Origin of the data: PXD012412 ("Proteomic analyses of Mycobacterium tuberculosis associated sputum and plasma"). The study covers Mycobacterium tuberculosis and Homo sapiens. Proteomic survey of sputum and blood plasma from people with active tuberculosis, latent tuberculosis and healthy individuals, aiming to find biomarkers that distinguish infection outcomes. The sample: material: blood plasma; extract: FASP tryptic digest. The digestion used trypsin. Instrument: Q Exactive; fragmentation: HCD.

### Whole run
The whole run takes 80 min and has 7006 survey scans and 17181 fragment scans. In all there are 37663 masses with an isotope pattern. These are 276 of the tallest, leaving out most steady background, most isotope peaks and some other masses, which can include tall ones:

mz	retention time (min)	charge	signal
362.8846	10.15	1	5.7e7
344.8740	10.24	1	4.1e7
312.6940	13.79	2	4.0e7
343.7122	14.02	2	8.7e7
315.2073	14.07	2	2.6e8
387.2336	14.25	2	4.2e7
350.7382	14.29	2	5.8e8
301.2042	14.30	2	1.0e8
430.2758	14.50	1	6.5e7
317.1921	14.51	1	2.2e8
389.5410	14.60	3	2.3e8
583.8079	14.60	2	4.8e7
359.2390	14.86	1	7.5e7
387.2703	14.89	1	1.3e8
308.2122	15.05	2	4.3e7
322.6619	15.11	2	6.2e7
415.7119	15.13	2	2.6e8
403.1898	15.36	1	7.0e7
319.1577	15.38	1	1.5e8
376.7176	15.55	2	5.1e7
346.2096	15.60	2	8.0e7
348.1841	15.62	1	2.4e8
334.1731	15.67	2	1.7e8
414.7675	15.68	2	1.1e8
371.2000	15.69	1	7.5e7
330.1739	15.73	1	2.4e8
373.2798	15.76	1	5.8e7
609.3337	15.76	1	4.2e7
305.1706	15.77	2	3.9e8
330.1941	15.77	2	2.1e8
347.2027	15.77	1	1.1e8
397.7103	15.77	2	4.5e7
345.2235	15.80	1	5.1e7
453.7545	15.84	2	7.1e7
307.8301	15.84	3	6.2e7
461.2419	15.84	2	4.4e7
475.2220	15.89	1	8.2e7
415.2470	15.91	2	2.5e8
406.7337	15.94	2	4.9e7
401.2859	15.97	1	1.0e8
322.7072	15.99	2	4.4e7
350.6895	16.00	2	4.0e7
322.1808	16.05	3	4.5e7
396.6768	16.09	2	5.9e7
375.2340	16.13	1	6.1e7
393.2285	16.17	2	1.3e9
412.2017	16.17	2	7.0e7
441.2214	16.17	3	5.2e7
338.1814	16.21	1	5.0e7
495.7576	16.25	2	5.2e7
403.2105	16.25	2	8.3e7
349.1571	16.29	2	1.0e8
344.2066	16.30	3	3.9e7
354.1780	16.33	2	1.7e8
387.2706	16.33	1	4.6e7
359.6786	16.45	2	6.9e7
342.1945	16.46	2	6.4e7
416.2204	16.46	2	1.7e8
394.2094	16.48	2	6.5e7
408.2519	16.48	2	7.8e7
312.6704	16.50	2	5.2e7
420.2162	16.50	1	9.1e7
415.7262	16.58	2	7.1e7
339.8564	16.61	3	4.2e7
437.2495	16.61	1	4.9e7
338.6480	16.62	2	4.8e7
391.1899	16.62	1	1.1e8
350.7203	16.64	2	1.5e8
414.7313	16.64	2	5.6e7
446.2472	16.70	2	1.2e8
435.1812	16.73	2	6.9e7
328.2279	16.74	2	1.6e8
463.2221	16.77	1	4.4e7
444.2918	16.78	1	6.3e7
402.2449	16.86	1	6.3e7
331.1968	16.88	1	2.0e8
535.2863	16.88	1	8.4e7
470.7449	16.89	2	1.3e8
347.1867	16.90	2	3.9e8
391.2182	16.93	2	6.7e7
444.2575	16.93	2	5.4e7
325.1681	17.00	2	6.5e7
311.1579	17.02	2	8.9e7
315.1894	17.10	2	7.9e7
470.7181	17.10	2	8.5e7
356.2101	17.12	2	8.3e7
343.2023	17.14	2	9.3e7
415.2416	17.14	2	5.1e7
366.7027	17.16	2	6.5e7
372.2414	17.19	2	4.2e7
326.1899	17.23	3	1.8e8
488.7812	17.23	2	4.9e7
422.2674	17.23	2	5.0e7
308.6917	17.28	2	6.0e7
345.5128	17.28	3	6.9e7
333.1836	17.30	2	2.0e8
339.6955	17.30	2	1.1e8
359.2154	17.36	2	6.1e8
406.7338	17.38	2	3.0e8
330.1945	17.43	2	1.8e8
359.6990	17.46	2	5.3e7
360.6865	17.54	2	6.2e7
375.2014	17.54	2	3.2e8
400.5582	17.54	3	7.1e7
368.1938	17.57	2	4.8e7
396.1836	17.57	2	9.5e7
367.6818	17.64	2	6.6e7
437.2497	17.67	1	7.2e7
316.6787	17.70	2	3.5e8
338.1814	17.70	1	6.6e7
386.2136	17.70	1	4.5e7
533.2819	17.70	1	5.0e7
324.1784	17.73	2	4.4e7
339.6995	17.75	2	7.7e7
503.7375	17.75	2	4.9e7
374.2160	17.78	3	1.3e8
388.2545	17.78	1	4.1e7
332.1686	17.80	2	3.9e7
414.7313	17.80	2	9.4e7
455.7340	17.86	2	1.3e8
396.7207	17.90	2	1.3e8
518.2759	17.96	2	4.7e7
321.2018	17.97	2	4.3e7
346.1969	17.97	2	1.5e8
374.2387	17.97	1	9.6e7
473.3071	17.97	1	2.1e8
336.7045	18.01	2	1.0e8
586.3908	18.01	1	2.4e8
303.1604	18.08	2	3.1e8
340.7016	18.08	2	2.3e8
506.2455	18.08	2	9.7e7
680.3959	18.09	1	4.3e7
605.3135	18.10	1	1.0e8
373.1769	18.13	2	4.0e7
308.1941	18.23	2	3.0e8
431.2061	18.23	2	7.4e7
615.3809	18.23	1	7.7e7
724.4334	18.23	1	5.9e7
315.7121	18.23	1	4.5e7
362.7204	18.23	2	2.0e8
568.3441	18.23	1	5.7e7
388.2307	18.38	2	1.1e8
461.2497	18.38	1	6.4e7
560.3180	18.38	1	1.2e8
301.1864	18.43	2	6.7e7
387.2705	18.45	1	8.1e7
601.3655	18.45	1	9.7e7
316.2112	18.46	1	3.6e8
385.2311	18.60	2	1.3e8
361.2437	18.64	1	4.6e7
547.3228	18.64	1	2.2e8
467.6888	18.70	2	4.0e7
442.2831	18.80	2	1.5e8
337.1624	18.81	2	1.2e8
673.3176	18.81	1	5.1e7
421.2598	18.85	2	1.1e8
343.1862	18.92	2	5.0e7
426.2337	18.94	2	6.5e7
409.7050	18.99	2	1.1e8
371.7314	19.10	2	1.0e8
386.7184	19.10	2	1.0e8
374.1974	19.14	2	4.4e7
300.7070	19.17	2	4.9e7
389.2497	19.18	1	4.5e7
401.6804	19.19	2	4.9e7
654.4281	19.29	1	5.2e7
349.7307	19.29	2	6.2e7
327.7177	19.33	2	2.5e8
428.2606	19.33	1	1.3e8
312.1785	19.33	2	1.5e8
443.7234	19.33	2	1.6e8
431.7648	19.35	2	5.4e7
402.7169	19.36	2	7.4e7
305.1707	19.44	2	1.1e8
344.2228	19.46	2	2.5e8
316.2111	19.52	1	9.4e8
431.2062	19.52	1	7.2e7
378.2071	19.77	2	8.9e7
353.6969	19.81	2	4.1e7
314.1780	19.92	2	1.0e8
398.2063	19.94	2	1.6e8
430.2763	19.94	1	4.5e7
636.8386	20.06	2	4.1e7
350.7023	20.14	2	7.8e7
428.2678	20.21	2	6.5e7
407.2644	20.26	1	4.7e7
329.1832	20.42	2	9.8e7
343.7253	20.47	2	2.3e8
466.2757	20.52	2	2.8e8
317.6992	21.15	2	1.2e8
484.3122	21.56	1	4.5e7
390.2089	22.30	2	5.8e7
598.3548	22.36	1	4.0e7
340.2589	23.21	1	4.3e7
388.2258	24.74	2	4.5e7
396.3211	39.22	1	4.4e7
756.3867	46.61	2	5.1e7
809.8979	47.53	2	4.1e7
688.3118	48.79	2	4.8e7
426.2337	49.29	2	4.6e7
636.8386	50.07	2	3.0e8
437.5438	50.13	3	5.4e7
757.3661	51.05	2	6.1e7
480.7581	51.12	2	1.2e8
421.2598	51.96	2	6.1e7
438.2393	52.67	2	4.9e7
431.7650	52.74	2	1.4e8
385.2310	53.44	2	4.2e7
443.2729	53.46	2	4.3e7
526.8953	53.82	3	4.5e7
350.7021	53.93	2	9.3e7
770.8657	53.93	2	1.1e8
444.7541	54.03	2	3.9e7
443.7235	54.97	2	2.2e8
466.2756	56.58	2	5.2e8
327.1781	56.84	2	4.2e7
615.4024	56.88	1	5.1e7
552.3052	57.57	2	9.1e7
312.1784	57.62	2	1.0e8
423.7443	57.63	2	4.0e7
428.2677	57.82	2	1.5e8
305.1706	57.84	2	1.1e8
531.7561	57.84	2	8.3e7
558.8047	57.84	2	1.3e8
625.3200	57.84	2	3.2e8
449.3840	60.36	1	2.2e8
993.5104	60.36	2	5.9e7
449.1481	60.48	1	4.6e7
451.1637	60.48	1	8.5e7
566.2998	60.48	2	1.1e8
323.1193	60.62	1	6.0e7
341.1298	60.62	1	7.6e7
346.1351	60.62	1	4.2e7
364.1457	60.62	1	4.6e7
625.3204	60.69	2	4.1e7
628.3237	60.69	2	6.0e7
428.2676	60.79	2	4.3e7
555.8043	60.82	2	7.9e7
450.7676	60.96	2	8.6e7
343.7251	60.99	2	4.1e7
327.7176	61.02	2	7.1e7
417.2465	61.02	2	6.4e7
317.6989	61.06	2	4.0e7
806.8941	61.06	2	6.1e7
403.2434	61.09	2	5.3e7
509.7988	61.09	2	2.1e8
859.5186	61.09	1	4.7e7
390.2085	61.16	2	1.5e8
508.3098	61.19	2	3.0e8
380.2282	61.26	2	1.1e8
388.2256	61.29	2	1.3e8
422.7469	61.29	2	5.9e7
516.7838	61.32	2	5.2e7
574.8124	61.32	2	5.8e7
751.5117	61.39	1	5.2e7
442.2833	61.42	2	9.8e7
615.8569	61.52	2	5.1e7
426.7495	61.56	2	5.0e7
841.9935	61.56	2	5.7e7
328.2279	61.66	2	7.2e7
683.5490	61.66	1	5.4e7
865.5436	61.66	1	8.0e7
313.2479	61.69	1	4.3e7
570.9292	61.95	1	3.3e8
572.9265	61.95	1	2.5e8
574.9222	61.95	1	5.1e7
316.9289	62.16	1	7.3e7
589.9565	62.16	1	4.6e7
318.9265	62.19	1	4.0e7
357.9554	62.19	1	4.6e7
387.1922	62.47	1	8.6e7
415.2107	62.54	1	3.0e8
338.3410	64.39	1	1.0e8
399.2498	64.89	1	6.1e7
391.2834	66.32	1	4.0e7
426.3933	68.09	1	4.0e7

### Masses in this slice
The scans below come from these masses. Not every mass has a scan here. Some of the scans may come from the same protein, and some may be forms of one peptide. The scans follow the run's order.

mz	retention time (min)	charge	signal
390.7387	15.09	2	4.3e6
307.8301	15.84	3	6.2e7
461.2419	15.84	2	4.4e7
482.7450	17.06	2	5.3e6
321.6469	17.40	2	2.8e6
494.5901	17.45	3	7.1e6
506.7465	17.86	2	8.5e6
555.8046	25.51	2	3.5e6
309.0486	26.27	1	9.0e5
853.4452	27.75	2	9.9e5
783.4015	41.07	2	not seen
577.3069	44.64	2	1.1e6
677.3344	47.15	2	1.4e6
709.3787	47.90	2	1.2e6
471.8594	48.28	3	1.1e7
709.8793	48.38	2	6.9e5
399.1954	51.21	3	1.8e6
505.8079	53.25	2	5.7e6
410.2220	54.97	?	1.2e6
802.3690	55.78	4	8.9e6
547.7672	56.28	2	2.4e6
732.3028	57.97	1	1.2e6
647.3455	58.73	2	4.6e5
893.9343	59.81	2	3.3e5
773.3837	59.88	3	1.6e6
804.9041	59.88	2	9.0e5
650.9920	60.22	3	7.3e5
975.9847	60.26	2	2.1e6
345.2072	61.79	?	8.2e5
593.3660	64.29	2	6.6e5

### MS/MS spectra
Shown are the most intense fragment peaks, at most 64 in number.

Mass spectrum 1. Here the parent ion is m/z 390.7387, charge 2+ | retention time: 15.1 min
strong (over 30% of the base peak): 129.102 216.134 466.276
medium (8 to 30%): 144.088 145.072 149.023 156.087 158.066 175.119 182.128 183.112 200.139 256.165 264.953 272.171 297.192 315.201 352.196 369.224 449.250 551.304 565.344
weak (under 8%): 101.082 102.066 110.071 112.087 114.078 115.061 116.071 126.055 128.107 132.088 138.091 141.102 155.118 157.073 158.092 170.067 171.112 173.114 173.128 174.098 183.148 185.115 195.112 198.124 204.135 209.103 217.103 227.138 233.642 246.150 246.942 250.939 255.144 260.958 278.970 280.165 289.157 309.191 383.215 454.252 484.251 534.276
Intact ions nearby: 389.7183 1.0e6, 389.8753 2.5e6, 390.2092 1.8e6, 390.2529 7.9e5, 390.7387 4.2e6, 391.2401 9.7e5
Shortlist:
1) SKVPPPR	0.99
From: Complement C2 (C2, P06681)
Peaks accounted for: {"112.09": "imm. R-NH3", "158.09": "y1-NH3", "175.12": "y1", "195.11": "internal PP", "198.12": "b2-H2O", "216.13": "b2", "233.64": "y4^2", "246.15": "b5-H2O^2", "255.14": "y2-NH3", "272.17": "y2", "297.19": "b3-H2O", "315.20": "b3", "352.20": "y3-NH3", "369.22": "y3", "449.25": "y4-NH3", "466.28": "y4", "565.34": "y5"}

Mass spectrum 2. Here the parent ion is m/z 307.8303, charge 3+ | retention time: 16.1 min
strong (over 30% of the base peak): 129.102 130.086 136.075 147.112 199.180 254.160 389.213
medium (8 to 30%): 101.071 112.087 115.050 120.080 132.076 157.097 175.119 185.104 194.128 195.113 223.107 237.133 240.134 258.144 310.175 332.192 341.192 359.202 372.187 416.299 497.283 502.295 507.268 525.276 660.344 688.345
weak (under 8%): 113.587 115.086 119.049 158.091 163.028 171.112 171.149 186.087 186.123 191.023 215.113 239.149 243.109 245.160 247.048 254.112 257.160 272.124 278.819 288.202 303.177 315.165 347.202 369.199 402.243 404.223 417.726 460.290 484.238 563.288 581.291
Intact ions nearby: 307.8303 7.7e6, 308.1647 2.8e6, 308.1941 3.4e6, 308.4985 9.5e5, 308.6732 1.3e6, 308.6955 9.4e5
Shortlist:
1) SPRPSSYK	0.99
From: Plasminogen (PLG, P00747)
Peaks accounted for: {"112.09": "imm. R-NH3", "129.10": "y1-H2O", "130.09": "y1-NH3", "136.08": "imm. Y", "147.11": "y1", "157.10": "a2", "254.11": "internal PSS-H2O", "272.12": "internal PSS", "278.82": "y7^3", "310.18": "y2", "341.19": "b3", "369.20": "y6^2", "417.73": "y7^2", "484.24": "y4", "497.28": "a5", "507.27": "b5-H2O", "525.28": "b5", "581.29": "y5"}

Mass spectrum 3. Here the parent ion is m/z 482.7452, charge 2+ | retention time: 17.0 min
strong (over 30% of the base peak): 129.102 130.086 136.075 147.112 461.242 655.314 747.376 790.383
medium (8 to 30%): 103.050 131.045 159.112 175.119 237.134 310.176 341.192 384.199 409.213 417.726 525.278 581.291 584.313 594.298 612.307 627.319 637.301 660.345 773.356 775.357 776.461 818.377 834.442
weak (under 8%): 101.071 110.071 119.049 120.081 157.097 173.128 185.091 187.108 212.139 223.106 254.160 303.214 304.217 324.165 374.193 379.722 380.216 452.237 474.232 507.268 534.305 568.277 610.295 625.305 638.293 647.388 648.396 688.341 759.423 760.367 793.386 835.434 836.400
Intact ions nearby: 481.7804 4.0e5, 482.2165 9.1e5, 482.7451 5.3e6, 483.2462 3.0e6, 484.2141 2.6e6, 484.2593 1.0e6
Relative to scan 2, the neutral mass is about 43.01 Da heavier. The peaks in common include that scan's y1, y2, y5 and y7^2. Shifted by that mass: that scan's b3 to 384.20, b5 to 568.28.
Shortlist:
1) [+43.0058]-SPRPSSYK	0.90
From: Plasminogen (PLG, P00747)
Peaks accounted for: {"103.05": "a1", "129.10": "y1-H2O", "130.09": "y1-NH3", "131.05": "b1", "136.08": "imm. Y", "147.11": "y1", "157.10": "internal PS-CO", "185.09": "internal PS", "254.16": "internal PR", "310.18": "y2", "341.19": "internal RPS", "384.20": "b3", "409.21": "y7-NH3^2", "417.73": "y7^2", "474.23": "precursor-NH3^2", "525.28": "internal PRPSS", "568.28": "b5", "581.29": "y5", "627.32": "a6", "637.30": "b6-H2O", "638.29": "b6-NH3", "655.31": "b6", "688.34": "internal PRPSSY", "790.38": "a7", "818.38": "b7", "834.44": "y7"}

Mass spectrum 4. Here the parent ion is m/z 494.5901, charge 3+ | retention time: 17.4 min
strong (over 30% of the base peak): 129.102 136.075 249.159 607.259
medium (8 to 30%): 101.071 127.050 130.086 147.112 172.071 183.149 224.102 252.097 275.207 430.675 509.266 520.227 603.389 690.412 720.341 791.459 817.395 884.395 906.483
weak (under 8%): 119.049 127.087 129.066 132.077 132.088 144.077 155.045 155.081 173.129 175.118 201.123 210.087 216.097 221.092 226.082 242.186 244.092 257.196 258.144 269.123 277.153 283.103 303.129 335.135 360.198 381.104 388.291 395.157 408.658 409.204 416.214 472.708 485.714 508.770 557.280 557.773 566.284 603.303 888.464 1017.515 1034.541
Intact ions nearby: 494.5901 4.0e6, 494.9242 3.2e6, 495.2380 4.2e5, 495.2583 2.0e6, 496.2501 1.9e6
Shortlist:
1) IYGNQDTSSQLKK	0.99
From: Inter-alpha-trypsin inhibitor heavy chain H2 (ITIH2, P19823)
Peaks accounted for: {"101.07": "imm. Q", "129.10": "y1-H2O", "130.09": "y1-NH3", "136.08": "imm. Y", "144.08": "internal GN-CO", "147.11": "y1", "172.07": "internal GN", "216.10": "internal SQ", "221.09": "internal YG", "242.19": "internal LK", "244.09": "internal QD", "249.16": "a2", "257.20": "y2-H2O", "275.21": "y2", "277.15": "b2", "303.13": "internal SSQ", "335.14": "internal YGN", "388.29": "y3", "416.21": "internal SSQL", "508.77": "y9-H2O^2", "509.27": "y9-NH3^2", "566.28": "y10-NH3^2", "603.30": "y11^2", "690.41": "y6", "791.46": "y7", "888.46": "y8-H2O", "906.48": "y8", "1017.52": "y9-NH3", "1034.54": "y9"}

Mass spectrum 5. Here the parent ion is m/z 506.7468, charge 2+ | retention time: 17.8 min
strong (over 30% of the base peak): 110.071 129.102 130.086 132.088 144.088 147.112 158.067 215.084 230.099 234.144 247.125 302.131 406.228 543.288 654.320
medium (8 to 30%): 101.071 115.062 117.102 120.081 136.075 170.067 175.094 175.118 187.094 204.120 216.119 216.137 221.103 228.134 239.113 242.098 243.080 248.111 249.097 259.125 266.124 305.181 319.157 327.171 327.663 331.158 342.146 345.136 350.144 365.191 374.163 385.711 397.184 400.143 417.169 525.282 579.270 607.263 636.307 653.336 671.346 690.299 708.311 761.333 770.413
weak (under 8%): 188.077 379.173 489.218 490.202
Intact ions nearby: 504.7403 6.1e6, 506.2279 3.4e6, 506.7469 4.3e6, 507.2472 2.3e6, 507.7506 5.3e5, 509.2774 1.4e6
Shortlist:
1) C[+39.9949]VVQHTASK	0.75
From: Immunoglobulin delta heavy chain (P0DOX3) (or a close relative), if the peptide is right
Peaks accounted for: {"101.07": "imm. Q", "110.07": "imm. H", "129.10": "y1-H2O", "130.09": "y1-NH3", "147.11": "y1", "215.08": "a2", "221.10": "internal HT-H2O", "228.13": "internal VQ", "234.14": "y2", "239.11": "internal HT", "243.08": "b2", "266.12": "internal QH", "305.18": "y3", "327.17": "y6-H2O^2", "327.66": "y6-NH3^2", "342.15": "b3", "365.19": "internal VQH", "385.71": "y7^2", "397.18": "internal HTAS", "406.23": "y4", "543.29": "y5", "579.27": "a5", "607.26": "b5", "653.34": "y6-H2O", "654.32": "y6-NH3", "671.35": "y6", "690.30": "b6-H2O", "708.31": "b6", "761.33": "b7-H2O", "770.41": "y7"}

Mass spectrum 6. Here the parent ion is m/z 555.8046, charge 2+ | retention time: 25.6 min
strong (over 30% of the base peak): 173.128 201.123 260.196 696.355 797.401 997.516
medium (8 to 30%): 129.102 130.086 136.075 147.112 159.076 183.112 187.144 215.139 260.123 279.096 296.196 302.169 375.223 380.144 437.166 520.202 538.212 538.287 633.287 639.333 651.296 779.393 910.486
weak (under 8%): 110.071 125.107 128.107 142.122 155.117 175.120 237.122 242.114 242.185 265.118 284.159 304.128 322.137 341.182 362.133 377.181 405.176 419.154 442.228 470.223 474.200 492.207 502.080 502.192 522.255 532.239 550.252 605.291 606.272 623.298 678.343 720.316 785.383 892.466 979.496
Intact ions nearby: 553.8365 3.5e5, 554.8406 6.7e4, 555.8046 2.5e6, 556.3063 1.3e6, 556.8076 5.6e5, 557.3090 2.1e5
Shortlist:
1) LSITGTYDLK	0.99
From: Alpha-1-antitrypsin (SERPINA1, P01009)
Peaks accounted for: {"129.10": "y1-H2O", "130.09": "y1-NH3", "136.08": "imm. Y", "147.11": "y1", "159.08": "internal TG", "173.13": "a2", "183.11": "b2-H2O", "187.14": "internal IT-CO", "201.12": "b2", "215.14": "internal IT", "237.12": "internal TY-CO", "242.11": "internal TGT-H2O", "242.19": "y2-H2O", "260.12": "internal TGT", "260.20": "y2", "265.12": "internal TY", "279.10": "internal YD", "284.16": "internal SIT-H2O", "296.20": "b3-H2O", "302.17": "internal SIT", "304.13": "internal GTY-H2O", "322.14": "internal GTY", "362.13": "internal TYD-H2O", "375.22": "y3", "380.14": "internal TYD", "437.17": "internal GTYD", "538.29": "y4", "639.33": "y5", "678.34": "y6-H2O", "696.36": "y6", "779.39": "y7-H2O", "797.40": "y7", "910.49": "y8", "997.52": "y9"}

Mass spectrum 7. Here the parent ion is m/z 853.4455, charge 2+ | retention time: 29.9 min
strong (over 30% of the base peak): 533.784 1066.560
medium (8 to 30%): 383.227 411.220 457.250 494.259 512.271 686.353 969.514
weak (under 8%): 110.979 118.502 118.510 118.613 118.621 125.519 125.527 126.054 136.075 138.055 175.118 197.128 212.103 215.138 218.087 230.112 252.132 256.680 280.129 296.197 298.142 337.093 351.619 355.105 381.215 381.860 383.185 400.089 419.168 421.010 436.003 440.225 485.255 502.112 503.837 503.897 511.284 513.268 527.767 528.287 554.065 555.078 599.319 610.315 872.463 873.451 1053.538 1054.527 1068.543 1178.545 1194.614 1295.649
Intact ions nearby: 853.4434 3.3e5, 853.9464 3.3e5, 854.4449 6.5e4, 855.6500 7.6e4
Shortlist:
1) N[+0.9840]VPVTEENKKEYVR	0.15
2) NVPVTEENKKEYVR via the M+1 peak	0.10
From: E3 ubiquitin-protein ligase SMURF1 (SMURF1, Q9HCE7), if the peptide is right
Peaks accounted for (best match): {"136.08": "imm. Y", "175.12": "y1", "383.23": "a4", "411.22": "b4", "494.26": "b5-H2O", "512.27": "b5", "1194.61": "y9", "1295.65": "y10"}

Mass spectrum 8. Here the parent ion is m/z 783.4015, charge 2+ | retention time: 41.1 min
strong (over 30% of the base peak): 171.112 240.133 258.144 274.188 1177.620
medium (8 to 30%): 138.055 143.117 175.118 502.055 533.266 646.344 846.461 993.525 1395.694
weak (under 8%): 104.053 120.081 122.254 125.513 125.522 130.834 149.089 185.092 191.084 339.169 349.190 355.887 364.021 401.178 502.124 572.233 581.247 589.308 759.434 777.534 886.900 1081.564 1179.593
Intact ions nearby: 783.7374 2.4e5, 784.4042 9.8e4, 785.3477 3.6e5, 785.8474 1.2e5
Shortlist:
1) AVSMPSFSILGSDVR	0.99
From: Apolipoprotein B-100 (APOB, P04114)
Peaks accounted for: {"104.05": "imm. M", "120.08": "imm. F", "143.12": "a2", "171.11": "b2", "175.12": "y1", "185.09": "internal PS", "240.13": "b3-H2O", "258.14": "b3", "274.19": "y2", "533.27": "y5", "589.31": "y11^2", "646.34": "y6", "759.43": "y7", "846.46": "y8", "993.53": "y9", "1177.62": "y11", "1395.69": "y13"}

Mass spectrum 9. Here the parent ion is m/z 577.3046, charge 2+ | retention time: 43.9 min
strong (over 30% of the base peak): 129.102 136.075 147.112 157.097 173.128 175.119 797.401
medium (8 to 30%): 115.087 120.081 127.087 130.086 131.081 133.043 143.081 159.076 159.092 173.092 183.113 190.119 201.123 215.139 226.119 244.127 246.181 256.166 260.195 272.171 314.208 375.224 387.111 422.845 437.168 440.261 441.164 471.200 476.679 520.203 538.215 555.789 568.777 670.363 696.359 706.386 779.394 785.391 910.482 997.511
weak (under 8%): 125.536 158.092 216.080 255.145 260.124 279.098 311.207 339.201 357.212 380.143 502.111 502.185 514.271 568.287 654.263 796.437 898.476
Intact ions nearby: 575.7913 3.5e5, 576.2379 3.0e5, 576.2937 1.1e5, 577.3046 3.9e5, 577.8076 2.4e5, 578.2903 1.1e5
Compared with scan 6, the neutral mass is about 43.00 Da heavier. Recurring here: that scan's y1, y2, y3, y6, y7, y8 and y9. Shifted by that mass: scan 6's b2 to 244.13.
Shortlist:
1) [+43.0058]-LSITGTYDLK	0.90
From: Alpha-1-antitrypsin (SERPINA1, P01009)
Peaks accounted for: {"129.10": "a1", "130.09": "y1-NH3", "136.08": "imm. Y", "147.11": "y1", "157.10": "b1", "226.12": "b2-H2O", "244.13": "b2", "260.12": "internal TGT", "260.20": "y2", "339.20": "b3-H2O", "357.21": "b3", "375.22": "y3", "380.14": "internal TYD", "437.17": "internal GTYD", "696.36": "y6", "779.39": "b7", "797.40": "y7", "910.48": "y8", "997.51": "y9"}

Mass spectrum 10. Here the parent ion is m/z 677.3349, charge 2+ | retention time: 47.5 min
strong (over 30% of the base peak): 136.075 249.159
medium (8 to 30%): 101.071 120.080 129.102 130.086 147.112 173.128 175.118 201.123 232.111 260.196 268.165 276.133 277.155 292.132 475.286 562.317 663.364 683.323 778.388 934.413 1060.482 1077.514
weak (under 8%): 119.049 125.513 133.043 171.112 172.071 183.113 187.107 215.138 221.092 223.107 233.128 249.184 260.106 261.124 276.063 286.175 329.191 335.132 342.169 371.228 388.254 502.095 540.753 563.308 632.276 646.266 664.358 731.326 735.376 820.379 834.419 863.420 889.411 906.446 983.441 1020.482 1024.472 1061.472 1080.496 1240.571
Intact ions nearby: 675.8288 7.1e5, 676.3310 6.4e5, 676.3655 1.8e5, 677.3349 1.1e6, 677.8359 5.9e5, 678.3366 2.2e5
Against scan 4, this peptide measures about 128.09 Da lighter. Shared peaks include that scan's b2 and y1. Shifted by that mass: scan 4's y3 to 260.20 (y2 here), y6 to 562.32 (y5 here), y7 to 663.36 (y6 here), y8 to 778.39 (y7 here), y9 to 906.45 (y8 here).
Shortlist:
1) IYGNQDTSSQLK	0.99
From: Inter-alpha-trypsin inhibitor heavy chain H2 (ITIH2, P19823)
Peaks accounted for: {"101.07": "imm. Q", "129.10": "y1-H2O", "130.09": "y1-NH3", "136.08": "imm. Y", "147.11": "y1", "172.07": "internal GN", "221.09": "internal YG", "249.16": "a2", "260.20": "y2", "277.16": "b2", "335.13": "internal YGN", "371.23": "y3-NH3", "388.25": "y3", "475.29": "y4", "562.32": "y5", "663.36": "y6", "778.39": "y7", "906.45": "y8", "1020.48": "y9", "1060.48": "y10-NH3", "1077.51": "y10", "1240.57": "y11"}

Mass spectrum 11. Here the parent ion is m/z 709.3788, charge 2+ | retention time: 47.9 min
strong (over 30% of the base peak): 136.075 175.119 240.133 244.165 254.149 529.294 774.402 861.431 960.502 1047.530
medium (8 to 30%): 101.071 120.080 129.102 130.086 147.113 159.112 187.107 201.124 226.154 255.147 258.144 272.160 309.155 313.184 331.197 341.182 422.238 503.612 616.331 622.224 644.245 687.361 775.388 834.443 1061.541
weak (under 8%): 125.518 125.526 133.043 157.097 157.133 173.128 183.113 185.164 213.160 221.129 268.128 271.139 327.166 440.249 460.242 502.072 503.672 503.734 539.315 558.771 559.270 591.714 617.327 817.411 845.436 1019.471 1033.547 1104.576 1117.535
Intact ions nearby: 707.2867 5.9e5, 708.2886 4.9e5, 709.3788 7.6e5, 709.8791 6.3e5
Shortlist:
1) KEIFRWPESPK via the M+1 peak	0.90
From: Immunoglobulin delta heavy chain (P0DOX3) (or a close relative)
Peaks accounted for: {"120.08": "imm. F", "129.10": "y1-H2O", "130.09": "y1-NH3", "147.11": "y1", "226.15": "y2-H2O", "240.13": "b2-H2O", "244.17": "y2", "258.14": "b2", "313.18": "y3-H2O", "331.20": "y3", "460.24": "y4"}

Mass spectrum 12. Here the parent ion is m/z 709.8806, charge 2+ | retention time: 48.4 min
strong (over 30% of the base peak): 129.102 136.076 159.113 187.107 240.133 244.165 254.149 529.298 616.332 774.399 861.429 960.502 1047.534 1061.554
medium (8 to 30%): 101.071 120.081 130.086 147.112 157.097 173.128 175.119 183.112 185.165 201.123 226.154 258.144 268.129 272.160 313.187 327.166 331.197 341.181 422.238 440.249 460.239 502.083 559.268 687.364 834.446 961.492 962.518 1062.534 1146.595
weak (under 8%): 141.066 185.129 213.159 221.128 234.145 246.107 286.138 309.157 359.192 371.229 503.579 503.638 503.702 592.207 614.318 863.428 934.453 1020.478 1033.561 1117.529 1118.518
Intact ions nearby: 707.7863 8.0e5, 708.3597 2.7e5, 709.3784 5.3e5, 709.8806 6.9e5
Shortlist:
1) KEIFRWPESPK via the M+2 peak	0.90
From: Immunoglobulin delta heavy chain (P0DOX3) (or a close relative)
Peaks accounted for: {"120.08": "imm. F", "129.10": "y1-H2O", "130.09": "y1-NH3", "147.11": "y1", "226.15": "y2-H2O", "240.13": "b2-H2O", "244.17": "y2", "258.14": "b2", "313.19": "y3-H2O", "331.20": "y3", "371.23": "b3", "460.24": "y4"}

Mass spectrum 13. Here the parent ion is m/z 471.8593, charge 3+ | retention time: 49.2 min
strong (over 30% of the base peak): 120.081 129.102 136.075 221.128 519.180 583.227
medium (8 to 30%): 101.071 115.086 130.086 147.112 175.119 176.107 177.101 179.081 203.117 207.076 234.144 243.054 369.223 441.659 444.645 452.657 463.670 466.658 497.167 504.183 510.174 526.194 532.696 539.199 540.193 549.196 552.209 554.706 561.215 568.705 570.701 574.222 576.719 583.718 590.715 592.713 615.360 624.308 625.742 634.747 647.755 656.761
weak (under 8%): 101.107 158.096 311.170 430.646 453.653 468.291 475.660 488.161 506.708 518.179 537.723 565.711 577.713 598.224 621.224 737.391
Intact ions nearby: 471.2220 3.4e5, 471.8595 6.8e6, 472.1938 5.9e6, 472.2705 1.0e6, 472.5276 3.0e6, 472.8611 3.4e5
Shortlist:
1) TFTC[+57.0215]TAAYPESK with a calcium ion in place of two protons (+37.947 Da) (unlocalised)	0.40
From: Immunoglobulin heavy constant alpha 1 (IGHA1, P01876), if the peptide is right
Peaks accounted for: {"101.11": "imm. K", "120.08": "imm. F", "129.10": "y1-H2O", "130.09": "y1-NH3", "136.08": "imm. Y", "147.11": "y1", "221.13": "a2", "234.14": "y2", "574.22": "y10-H2O^2", "583.23": "y10^2", "647.76": "y11-H2O^2", "656.76": "y11^2"}

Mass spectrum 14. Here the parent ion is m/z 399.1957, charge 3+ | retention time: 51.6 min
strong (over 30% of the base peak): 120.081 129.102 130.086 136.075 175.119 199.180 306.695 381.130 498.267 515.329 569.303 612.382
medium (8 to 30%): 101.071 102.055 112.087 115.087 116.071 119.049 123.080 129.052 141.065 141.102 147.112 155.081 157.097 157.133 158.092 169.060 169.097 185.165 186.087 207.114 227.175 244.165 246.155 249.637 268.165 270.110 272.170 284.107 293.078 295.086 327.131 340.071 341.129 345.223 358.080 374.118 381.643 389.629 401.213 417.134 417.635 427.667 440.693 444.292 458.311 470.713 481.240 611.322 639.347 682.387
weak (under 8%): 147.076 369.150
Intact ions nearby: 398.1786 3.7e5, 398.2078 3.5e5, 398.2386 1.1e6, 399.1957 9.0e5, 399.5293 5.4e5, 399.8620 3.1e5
Shortlist:
1) AAISGENAGLVR with a calcium ion in place of two protons (+37.947 Da); the site is not settled	0.40
From: Inter-alpha-trypsin inhibitor heavy chain H1 (ITIH1, P19827), if the peptide is right
Peaks accounted for: {"112.09": "imm. R-NH3", "115.09": "a2", "158.09": "y1-NH3", "175.12": "y1", "444.29": "y4", "470.71": "y9^2", "515.33": "y5"}

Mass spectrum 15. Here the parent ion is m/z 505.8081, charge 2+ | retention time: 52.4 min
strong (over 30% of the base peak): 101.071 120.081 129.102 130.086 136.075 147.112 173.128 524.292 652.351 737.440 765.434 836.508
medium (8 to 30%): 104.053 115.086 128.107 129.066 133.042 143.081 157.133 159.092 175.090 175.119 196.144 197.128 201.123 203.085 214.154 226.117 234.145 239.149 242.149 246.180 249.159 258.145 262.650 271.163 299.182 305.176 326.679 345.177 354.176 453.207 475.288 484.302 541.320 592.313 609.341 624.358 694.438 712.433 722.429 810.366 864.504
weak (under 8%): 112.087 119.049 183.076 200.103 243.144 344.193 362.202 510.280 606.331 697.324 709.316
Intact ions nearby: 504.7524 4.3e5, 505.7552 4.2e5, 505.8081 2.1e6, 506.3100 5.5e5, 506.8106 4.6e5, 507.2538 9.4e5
Shortlist:
1) [+43.0058]-VRPQQLVK	0.85
From: Inter-alpha-trypsin inhibitor heavy chain H4 (ITIH4, Q14624)
Peaks accounted for: {"101.07": "imm. Q", "112.09": "imm. R-NH3", "115.09": "a1", "129.10": "y1-H2O", "130.09": "y1-NH3", "143.08": "b1", "147.11": "y1", "246.18": "y2", "262.65": "b4^2", "299.18": "b2", "326.68": "b5^2", "354.18": "internal PQQ", "510.28": "internal RPQQ", "524.29": "b4", "624.36": "a5", "652.35": "b5", "712.43": "y6", "737.44": "a6", "765.43": "b6", "836.51": "a7", "864.50": "b7"}

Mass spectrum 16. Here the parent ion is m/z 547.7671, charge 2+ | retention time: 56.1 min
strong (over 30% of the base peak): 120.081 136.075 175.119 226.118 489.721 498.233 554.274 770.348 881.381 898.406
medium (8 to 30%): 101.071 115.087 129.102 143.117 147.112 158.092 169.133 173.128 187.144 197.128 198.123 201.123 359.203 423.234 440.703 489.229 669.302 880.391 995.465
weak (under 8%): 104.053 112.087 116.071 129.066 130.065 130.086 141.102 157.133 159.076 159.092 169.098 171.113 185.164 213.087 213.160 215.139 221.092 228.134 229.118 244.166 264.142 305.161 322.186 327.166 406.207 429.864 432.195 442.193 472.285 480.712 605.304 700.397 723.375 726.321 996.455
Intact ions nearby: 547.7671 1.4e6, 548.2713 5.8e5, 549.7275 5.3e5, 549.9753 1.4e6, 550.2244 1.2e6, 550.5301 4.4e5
Shortlist:
1) VPQTDMTFR	0.99
From: Apolipoprotein B-100 (APOB, P04114)
Peaks accounted for: {"101.07": "imm. Q", "104.05": "imm. M", "112.09": "imm. R-NH3", "120.08": "imm. F", "158.09": "y1-NH3", "169.13": "a2", "175.12": "y1", "197.13": "b2", "198.12": "internal PQ-CO", "226.12": "internal PQ", "305.16": "y2-NH3", "322.19": "y2", "327.17": "internal PQT", "406.21": "y3-NH3", "423.23": "y3", "440.70": "y7-H2O^2", "442.19": "internal PQTD", "489.23": "y8-H2O^2", "489.72": "y8-NH3^2", "498.23": "y8^2", "554.27": "y4", "669.30": "y5", "770.35": "y6", "880.39": "y7-H2O", "881.38": "y7-NH3", "898.41": "y7", "995.47": "y8"}

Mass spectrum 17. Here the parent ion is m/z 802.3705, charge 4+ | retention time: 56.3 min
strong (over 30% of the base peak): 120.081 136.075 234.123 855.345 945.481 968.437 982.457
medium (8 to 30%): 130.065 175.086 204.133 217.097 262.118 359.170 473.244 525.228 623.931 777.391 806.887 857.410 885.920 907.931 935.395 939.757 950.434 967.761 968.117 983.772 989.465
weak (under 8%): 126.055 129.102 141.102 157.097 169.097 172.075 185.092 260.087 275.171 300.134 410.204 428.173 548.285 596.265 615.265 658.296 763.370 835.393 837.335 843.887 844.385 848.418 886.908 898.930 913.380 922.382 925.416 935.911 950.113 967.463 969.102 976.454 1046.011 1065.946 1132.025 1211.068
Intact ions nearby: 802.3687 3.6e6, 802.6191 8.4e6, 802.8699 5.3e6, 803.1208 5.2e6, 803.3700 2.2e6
Shortlist: no reliable match

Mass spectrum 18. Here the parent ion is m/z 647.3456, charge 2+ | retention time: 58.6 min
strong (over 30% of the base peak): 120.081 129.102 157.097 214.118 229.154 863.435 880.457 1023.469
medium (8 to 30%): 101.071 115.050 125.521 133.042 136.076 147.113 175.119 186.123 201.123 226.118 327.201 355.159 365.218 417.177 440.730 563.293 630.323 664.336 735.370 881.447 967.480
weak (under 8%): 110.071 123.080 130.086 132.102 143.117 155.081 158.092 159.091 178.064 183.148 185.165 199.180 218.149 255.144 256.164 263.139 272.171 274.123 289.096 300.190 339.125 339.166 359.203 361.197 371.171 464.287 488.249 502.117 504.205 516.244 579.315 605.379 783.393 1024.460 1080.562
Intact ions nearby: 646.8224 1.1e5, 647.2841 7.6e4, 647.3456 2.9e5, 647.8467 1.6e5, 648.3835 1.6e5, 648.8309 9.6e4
Shortlist:
1) [+43.0058]-AVISPGFDVFAK	0.85
From: Complement C2 (C2, P06681)
Peaks accounted for: {"115.05": "b1", "120.08": "imm. F", "129.10": "y1-H2O", "130.09": "y1-NH3", "147.11": "y1", "186.12": "a2", "201.12": "y2-NH3", "214.12": "b2", "218.15": "y2", "300.19": "internal VIS", "327.20": "b3", "365.22": "y3", "417.18": "internal PGFD", "440.73": "y8^2", "464.29": "y4", "516.24": "internal PGFDV", "579.32": "y5", "783.39": "y7", "863.44": "y8-NH3", "880.46": "y8", "967.48": "y9", "1080.56": "y10"}

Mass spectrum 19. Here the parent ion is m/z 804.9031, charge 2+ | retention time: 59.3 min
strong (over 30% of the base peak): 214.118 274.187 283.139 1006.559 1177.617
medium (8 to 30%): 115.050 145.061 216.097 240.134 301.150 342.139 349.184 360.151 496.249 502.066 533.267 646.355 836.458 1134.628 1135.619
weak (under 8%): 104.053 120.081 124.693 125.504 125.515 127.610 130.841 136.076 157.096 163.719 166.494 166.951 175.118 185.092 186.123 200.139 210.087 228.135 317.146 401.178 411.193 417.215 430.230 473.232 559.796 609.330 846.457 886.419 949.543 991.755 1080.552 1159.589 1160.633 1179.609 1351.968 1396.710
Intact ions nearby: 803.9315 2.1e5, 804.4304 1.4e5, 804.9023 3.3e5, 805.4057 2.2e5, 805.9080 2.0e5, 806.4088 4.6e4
Relative to scan 8, this peptide measures about 43.00 Da heavier. Shared peaks include scan 8's y1, y2, y5, y6 and y11. Moved by the same mass: scan 8's b2 to 214.12, b3 to 301.15.
Shortlist:
1) [+43.0058]-AVSMPSFSILGSDVR	0.90
From: Apolipoprotein B-100 (APOB, P04114)
Peaks accounted for: {"104.05": "imm. M", "115.05": "b1", "120.08": "imm. F", "145.06": "internal GS", "157.10": "internal PS-CO", "175.12": "y1", "185.09": "internal PS", "186.12": "a2", "214.12": "b2", "274.19": "y2", "283.14": "b3-H2O", "301.15": "b3", "533.27": "y5", "646.36": "y6", "1177.62": "y11"}

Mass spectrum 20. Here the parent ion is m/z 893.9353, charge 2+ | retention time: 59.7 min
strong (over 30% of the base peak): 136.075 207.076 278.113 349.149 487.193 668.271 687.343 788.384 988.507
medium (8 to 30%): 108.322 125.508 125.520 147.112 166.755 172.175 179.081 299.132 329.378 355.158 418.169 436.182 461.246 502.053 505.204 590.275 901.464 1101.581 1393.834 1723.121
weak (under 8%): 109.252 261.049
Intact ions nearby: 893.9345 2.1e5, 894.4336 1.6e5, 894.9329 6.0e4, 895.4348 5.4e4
Shortlist:
1) [+43.0058]-YAASSYLSLTPEQWK	0.90
From: Immunoglobulin lambda-1 light chain (P0DOX8) (or a close relative)
Peaks accounted for: {"136.08": "imm. Y", "147.11": "y1", "179.08": "a1", "207.08": "b1", "278.11": "b2", "349.15": "b3", "355.16": "internal PEQ", "418.17": "b4-H2O", "436.18": "b4", "461.25": "y3", "505.20": "b5-H2O", "668.27": "b6-H2O", "687.34": "y5", "788.38": "y6", "901.46": "y7", "988.51": "y8", "1101.58": "y9"}

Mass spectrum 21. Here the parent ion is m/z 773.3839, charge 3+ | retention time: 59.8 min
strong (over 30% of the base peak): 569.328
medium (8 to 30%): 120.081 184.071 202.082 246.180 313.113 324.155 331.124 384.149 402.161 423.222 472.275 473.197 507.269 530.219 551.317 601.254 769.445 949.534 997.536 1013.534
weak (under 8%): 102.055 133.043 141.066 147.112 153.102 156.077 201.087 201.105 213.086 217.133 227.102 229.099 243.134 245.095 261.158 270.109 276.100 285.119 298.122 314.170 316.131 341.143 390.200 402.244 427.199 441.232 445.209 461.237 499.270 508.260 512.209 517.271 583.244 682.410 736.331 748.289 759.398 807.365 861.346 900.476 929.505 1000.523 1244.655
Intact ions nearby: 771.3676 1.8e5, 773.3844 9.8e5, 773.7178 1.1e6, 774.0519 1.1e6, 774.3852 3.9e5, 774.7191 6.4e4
Shortlist:
1) [+43.0058]-GTEAAGAM[+15.9949]FLEAIPMSIPPEVK	0.75
2) [+43.0058]-GTEAAGAMFLEAIPM[+15.9949]SIPPEVK	0.10
From: Alpha-1-antitrypsin (SERPINA1, P01009)
Peaks accounted for (best match): {"102.06": "imm. E", "120.08": "imm. F", "147.11": "y1", "184.07": "b2-H2O", "201.09": "internal EA", "201.11": "internal PM-CO", "202.08": "b2", "227.10": "internal PE", "229.10": "internal PM", "243.13": "internal LE", "246.18": "y2", "261.16": "internal FL", "276.10": "internal GAM[+15.9949]", "298.12": "internal PMS-H2O", "313.11": "b3-H2O", "314.17": "internal LEA", "316.13": "internal PMS", "324.16": "internal PPE", "331.12": "b3", "384.15": "b4-H2O", "390.20": "internal FLE", "402.16": "b4", "423.22": "internal PPEV", "461.24": "internal FLEA", "472.28": "y4", "473.20": "b5", "499.27": "y9^2", "512.21": "b6-H2O", "530.22": "b6", "551.32": "y5-H2O", "569.33": "y5", "583.24": "b7-H2O", "601.25": "b7", "682.41": "y6", "748.29": "b8", "769.45": "y7", "900.48": "y8", "997.54": "y9"}

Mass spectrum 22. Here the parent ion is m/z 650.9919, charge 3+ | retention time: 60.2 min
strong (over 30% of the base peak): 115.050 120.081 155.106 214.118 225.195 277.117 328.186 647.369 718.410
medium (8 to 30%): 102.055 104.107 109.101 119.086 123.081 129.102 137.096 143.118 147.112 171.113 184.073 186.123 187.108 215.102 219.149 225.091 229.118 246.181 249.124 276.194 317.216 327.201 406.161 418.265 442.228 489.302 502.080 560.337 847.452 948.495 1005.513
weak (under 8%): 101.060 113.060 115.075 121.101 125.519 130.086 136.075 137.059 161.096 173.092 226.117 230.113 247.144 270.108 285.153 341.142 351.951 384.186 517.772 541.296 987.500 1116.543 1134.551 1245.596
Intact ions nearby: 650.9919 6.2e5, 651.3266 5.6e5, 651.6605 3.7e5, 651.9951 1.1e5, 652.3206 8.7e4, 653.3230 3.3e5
Shortlist:
1) [+43.0058]-AVLDVFEEGTEASAATAVK	0.85
From: Alpha-1-antichymotrypsin (SERPINA3, P01011)
Peaks accounted for: {"102.06": "imm. E", "115.05": "b1", "120.08": "imm. F", "129.10": "y1-H2O", "130.09": "y1-NH3", "143.12": "internal AV-CO", "147.11": "y1", "171.11": "internal AV", "173.09": "internal AT", "186.12": "a2", "187.11": "internal DV-CO", "214.12": "b2", "215.10": "internal DV", "219.15": "internal VF-CO", "229.12": "internal LD", "230.11": "internal ASA", "246.18": "y2", "247.14": "internal VF", "249.12": "internal FE-CO", "277.12": "internal FE", "317.22": "y3", "327.20": "b3", "328.19": "internal VLD", "406.16": "internal FEE", "418.27": "y4", "442.23": "b4", "489.30": "y5", "541.30": "b5", "560.34": "y6", "647.37": "y7", "718.41": "y8", "847.45": "y9", "948.50": "y10", "987.50": "y11-H2O", "1005.51": "y11", "1116.54": "y12-H2O", "1134.55": "y12", "1245.60": "y13-H2O"}

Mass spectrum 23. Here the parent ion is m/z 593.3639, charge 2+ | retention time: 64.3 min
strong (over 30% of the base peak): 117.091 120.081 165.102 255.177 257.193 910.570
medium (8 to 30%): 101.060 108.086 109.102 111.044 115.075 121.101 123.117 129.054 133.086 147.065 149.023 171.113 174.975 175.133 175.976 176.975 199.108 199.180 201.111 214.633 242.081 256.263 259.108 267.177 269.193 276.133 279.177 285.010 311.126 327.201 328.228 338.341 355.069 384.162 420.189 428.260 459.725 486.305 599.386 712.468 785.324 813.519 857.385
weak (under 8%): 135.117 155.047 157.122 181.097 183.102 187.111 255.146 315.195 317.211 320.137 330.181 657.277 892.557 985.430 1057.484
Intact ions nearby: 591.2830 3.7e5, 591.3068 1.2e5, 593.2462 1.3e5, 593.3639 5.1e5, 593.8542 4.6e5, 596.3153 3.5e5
Shortlist: unassigned

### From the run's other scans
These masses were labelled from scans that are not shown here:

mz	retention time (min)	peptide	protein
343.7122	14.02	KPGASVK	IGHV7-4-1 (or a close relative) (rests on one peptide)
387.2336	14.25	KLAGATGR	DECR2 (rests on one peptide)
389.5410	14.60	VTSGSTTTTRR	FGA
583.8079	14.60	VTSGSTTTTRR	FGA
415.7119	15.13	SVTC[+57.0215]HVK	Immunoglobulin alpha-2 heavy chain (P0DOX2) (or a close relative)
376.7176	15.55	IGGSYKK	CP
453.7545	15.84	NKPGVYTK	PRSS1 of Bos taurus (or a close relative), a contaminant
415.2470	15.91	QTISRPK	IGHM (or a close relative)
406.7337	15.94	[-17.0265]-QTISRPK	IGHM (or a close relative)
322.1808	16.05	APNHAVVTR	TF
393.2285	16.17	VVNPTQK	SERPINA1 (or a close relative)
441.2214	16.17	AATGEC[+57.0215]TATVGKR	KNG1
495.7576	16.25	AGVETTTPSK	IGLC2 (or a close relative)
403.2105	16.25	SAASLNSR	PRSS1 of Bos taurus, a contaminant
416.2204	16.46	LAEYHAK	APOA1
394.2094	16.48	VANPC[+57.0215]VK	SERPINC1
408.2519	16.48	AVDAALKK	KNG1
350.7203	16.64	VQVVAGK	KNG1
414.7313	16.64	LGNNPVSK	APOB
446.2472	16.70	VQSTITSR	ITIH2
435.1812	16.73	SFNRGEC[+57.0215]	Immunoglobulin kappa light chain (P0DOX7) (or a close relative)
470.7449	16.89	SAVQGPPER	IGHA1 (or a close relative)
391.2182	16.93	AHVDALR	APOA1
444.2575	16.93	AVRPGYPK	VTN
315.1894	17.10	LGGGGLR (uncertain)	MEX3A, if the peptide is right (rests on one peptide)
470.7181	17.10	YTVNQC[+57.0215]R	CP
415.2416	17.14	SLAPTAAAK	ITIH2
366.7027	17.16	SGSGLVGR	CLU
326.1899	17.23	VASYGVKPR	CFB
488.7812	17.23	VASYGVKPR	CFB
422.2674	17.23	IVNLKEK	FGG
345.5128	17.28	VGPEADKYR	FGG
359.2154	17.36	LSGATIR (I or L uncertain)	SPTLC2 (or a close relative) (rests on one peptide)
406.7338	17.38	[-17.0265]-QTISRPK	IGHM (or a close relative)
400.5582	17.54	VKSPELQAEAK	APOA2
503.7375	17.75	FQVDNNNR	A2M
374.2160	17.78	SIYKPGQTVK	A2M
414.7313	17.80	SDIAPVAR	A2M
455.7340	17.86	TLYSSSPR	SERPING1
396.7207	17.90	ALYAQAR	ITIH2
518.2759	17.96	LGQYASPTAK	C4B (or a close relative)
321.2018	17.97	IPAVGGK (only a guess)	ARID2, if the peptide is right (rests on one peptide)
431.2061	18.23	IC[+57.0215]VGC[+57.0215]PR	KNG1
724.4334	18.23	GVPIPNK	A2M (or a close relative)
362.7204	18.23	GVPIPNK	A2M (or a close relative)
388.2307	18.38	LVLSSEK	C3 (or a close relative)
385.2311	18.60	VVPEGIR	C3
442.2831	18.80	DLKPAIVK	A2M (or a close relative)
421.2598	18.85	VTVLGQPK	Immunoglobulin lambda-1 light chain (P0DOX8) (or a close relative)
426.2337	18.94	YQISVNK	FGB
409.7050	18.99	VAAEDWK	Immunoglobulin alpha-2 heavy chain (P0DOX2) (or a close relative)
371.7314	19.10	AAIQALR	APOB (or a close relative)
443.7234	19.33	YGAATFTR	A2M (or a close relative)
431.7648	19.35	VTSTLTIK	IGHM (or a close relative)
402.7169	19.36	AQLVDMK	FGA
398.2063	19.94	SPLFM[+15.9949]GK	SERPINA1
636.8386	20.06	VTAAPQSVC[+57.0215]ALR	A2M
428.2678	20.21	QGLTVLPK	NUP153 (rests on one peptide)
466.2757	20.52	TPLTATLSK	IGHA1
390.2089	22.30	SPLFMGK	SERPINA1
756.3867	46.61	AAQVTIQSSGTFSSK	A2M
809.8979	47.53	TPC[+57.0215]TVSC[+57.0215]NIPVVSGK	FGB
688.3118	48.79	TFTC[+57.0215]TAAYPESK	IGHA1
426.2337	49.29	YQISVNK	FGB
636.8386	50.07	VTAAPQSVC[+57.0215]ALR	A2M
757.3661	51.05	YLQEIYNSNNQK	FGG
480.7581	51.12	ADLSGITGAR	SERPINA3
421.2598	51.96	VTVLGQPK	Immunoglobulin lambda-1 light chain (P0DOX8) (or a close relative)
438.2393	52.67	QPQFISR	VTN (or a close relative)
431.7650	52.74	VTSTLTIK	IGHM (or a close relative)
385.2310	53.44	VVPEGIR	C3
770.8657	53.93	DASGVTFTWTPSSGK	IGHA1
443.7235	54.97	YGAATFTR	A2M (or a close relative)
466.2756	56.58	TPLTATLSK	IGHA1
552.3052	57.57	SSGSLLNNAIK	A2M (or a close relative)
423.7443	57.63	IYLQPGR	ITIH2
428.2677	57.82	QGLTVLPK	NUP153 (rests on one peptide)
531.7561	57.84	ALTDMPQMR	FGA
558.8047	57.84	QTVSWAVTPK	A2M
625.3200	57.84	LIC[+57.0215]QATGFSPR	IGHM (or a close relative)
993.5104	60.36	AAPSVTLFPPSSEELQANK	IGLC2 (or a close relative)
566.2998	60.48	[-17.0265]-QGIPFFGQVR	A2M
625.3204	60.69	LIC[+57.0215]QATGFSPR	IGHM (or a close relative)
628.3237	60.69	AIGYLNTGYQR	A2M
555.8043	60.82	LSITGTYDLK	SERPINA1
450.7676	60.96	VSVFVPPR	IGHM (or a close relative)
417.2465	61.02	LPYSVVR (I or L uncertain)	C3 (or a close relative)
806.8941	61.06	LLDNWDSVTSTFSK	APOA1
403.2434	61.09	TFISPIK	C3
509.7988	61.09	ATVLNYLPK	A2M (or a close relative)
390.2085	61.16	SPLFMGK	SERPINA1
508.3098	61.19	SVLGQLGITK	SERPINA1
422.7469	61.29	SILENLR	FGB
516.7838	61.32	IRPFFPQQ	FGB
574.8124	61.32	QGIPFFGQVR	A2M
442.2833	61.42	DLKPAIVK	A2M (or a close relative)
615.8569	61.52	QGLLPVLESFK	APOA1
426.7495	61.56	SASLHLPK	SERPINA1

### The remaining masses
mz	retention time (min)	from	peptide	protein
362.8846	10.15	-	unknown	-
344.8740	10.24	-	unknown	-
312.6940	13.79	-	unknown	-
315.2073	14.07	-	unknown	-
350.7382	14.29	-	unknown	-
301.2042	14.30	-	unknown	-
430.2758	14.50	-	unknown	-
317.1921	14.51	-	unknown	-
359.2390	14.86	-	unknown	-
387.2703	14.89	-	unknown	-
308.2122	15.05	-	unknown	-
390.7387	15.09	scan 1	SKVPPPR	C2
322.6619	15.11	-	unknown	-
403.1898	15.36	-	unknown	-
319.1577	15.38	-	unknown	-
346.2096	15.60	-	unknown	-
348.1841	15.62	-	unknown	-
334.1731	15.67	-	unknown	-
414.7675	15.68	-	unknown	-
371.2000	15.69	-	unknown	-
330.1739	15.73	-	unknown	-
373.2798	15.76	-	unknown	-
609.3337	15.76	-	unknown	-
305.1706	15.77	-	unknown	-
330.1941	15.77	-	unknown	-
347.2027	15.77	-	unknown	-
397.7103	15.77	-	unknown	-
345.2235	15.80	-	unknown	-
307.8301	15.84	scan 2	SPRPSSYK	PLG
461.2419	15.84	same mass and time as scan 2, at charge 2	SPRPSSYK	PLG
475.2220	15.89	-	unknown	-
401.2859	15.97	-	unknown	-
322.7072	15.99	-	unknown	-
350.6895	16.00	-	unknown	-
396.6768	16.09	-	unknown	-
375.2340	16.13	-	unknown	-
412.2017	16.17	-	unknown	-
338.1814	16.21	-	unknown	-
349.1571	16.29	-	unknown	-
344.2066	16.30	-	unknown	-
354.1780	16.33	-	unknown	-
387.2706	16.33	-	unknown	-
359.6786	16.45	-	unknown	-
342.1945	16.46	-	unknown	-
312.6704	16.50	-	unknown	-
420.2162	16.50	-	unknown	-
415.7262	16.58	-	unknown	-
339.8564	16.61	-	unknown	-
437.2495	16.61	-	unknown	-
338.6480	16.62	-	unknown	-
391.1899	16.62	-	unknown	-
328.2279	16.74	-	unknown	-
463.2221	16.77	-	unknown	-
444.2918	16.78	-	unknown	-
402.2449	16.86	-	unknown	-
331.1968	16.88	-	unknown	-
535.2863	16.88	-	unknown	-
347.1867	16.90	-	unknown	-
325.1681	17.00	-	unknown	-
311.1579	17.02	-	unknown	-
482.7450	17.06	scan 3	[+43.0058]-SPRPSSYK	PLG
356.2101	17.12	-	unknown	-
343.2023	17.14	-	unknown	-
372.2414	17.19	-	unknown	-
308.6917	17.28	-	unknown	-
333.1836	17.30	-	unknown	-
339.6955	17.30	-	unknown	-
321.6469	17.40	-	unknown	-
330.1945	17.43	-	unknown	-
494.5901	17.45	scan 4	IYGNQDTSSQLKK	ITIH2
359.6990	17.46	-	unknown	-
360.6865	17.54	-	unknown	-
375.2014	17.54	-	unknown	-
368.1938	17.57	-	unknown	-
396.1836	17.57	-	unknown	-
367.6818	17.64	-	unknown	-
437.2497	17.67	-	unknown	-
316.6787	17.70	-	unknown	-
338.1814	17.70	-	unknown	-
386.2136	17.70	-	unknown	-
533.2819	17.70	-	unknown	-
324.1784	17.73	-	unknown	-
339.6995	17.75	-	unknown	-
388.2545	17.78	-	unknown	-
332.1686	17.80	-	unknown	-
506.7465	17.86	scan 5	C[+39.9949]VVQHTASK (uncertain)	Immunoglobulin delta heavy chain (P0DOX3) (or a close relative), if the peptide is right
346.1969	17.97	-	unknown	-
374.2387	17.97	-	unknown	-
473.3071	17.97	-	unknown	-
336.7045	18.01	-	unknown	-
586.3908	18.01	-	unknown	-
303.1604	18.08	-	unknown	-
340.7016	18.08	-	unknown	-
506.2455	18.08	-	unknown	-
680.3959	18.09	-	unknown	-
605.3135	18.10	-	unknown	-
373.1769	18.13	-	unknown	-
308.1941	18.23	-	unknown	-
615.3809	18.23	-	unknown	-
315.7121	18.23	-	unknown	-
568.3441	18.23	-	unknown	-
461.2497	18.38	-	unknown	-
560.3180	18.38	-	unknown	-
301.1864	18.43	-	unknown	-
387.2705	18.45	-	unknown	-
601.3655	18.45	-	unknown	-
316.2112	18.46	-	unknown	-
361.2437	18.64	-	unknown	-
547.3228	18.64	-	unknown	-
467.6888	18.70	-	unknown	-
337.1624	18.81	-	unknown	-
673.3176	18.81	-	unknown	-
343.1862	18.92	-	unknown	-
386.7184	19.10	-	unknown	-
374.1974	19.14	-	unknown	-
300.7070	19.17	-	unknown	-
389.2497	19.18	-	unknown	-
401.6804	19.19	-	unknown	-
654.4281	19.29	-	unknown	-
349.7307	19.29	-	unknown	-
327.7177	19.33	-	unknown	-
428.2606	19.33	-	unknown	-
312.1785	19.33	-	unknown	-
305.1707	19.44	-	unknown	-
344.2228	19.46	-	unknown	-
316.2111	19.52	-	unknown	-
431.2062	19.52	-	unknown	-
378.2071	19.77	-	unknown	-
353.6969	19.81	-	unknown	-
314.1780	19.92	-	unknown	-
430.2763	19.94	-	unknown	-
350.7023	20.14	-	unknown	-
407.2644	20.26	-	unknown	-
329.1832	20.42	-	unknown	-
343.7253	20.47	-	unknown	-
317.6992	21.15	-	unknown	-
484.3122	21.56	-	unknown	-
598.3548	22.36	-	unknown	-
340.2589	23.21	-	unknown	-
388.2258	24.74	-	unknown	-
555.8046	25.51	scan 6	LSITGTYDLK	SERPINA1
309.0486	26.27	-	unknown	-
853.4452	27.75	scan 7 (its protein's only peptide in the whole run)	N[+0.9840]VPVTEENKKEYVR (only a guess)	SMURF1, if the peptide is right (rests on one peptide)
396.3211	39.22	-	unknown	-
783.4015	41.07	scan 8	AVSMPSFSILGSDVR	APOB
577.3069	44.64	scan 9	[+43.0058]-LSITGTYDLK	SERPINA1
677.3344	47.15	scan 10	IYGNQDTSSQLK	ITIH2
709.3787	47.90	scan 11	KEIFRWPESPK via the M+1 peak	Immunoglobulin delta heavy chain (P0DOX3) (or a close relative)
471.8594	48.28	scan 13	TFTC[+57.0215]TAAYPESK with a calcium ion in place of two protons (+37.947 Da); the site is not settled (only a guess)	IGHA1, if the peptide is right
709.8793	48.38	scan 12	KEIFRWPESPK via the M+2 peak	Immunoglobulin delta heavy chain (P0DOX3) (or a close relative)
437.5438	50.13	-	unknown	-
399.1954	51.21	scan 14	AAISGENAGLVR and a calcium ion in place of two protons (+37.947 Da), position not fixed by the fragments (only a guess)	ITIH1, if the peptide is right
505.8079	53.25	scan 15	[+43.0058]-VRPQQLVK	ITIH4
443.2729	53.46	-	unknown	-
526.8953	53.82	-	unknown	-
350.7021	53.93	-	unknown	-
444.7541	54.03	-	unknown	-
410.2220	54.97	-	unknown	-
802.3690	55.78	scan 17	unknown	-
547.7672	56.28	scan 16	VPQTDMTFR	APOB
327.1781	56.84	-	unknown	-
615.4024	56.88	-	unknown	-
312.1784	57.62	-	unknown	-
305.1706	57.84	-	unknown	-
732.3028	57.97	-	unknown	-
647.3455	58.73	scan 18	[+43.0058]-AVISPGFDVFAK	C2
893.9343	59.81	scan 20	[+43.0058]-YAASSYLSLTPEQWK	Immunoglobulin lambda-1 light chain (P0DOX8) (or a close relative)
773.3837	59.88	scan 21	[+43.0058]-GTEAAGAM[+15.9949]FLEAIPMSIPPEVK (site uncertain)	SERPINA1
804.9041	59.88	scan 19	[+43.0058]-AVSMPSFSILGSDVR	APOB
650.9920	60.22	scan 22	[+43.0058]-AVLDVFEEGTEASAATAVK	SERPINA3
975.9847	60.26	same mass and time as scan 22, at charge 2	[+43.0058]-AVLDVFEEGTEASAATAVK	SERPINA3
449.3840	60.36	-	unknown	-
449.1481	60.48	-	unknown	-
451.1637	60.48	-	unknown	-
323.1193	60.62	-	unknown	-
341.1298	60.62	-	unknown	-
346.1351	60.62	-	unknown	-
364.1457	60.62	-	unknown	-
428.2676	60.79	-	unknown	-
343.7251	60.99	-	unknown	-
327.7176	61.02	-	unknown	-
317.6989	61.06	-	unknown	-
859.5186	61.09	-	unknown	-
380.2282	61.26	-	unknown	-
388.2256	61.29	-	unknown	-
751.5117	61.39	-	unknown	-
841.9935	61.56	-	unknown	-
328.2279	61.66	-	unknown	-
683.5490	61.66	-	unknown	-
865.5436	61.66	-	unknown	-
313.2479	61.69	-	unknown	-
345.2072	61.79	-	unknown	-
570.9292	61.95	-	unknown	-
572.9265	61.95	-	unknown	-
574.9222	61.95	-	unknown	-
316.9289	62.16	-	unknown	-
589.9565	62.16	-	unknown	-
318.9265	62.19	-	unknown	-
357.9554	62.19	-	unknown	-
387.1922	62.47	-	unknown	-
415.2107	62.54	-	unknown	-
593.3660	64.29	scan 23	unknown	-
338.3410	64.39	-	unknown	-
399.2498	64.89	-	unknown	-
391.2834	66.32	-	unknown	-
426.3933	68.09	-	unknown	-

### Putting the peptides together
- Scans 1 and 18: 2 peptides of Complement C2 (C2, P06681). These scans cover residues 538-549 and 720-726 of its 752 residues.
- Scans 4 and 10: 2 peptides of Inter-alpha-trypsin inhibitor heavy chain H2 (ITIH2, P19823). These scans cover residues 476-488 of its 946 residues.
- Scans 6, 9 and 21: 2 peptides of Alpha-1-antitrypsin (SERPINA1, P01009). These scans cover residues 315-324 and 368-389 of its 418 residues.
- Scans 8, 16 and 19: 2 peptides of Apolipoprotein B-100 (APOB, P04114). These scans cover residues 1216-1224 and 3277-3291 of its 4563 residues.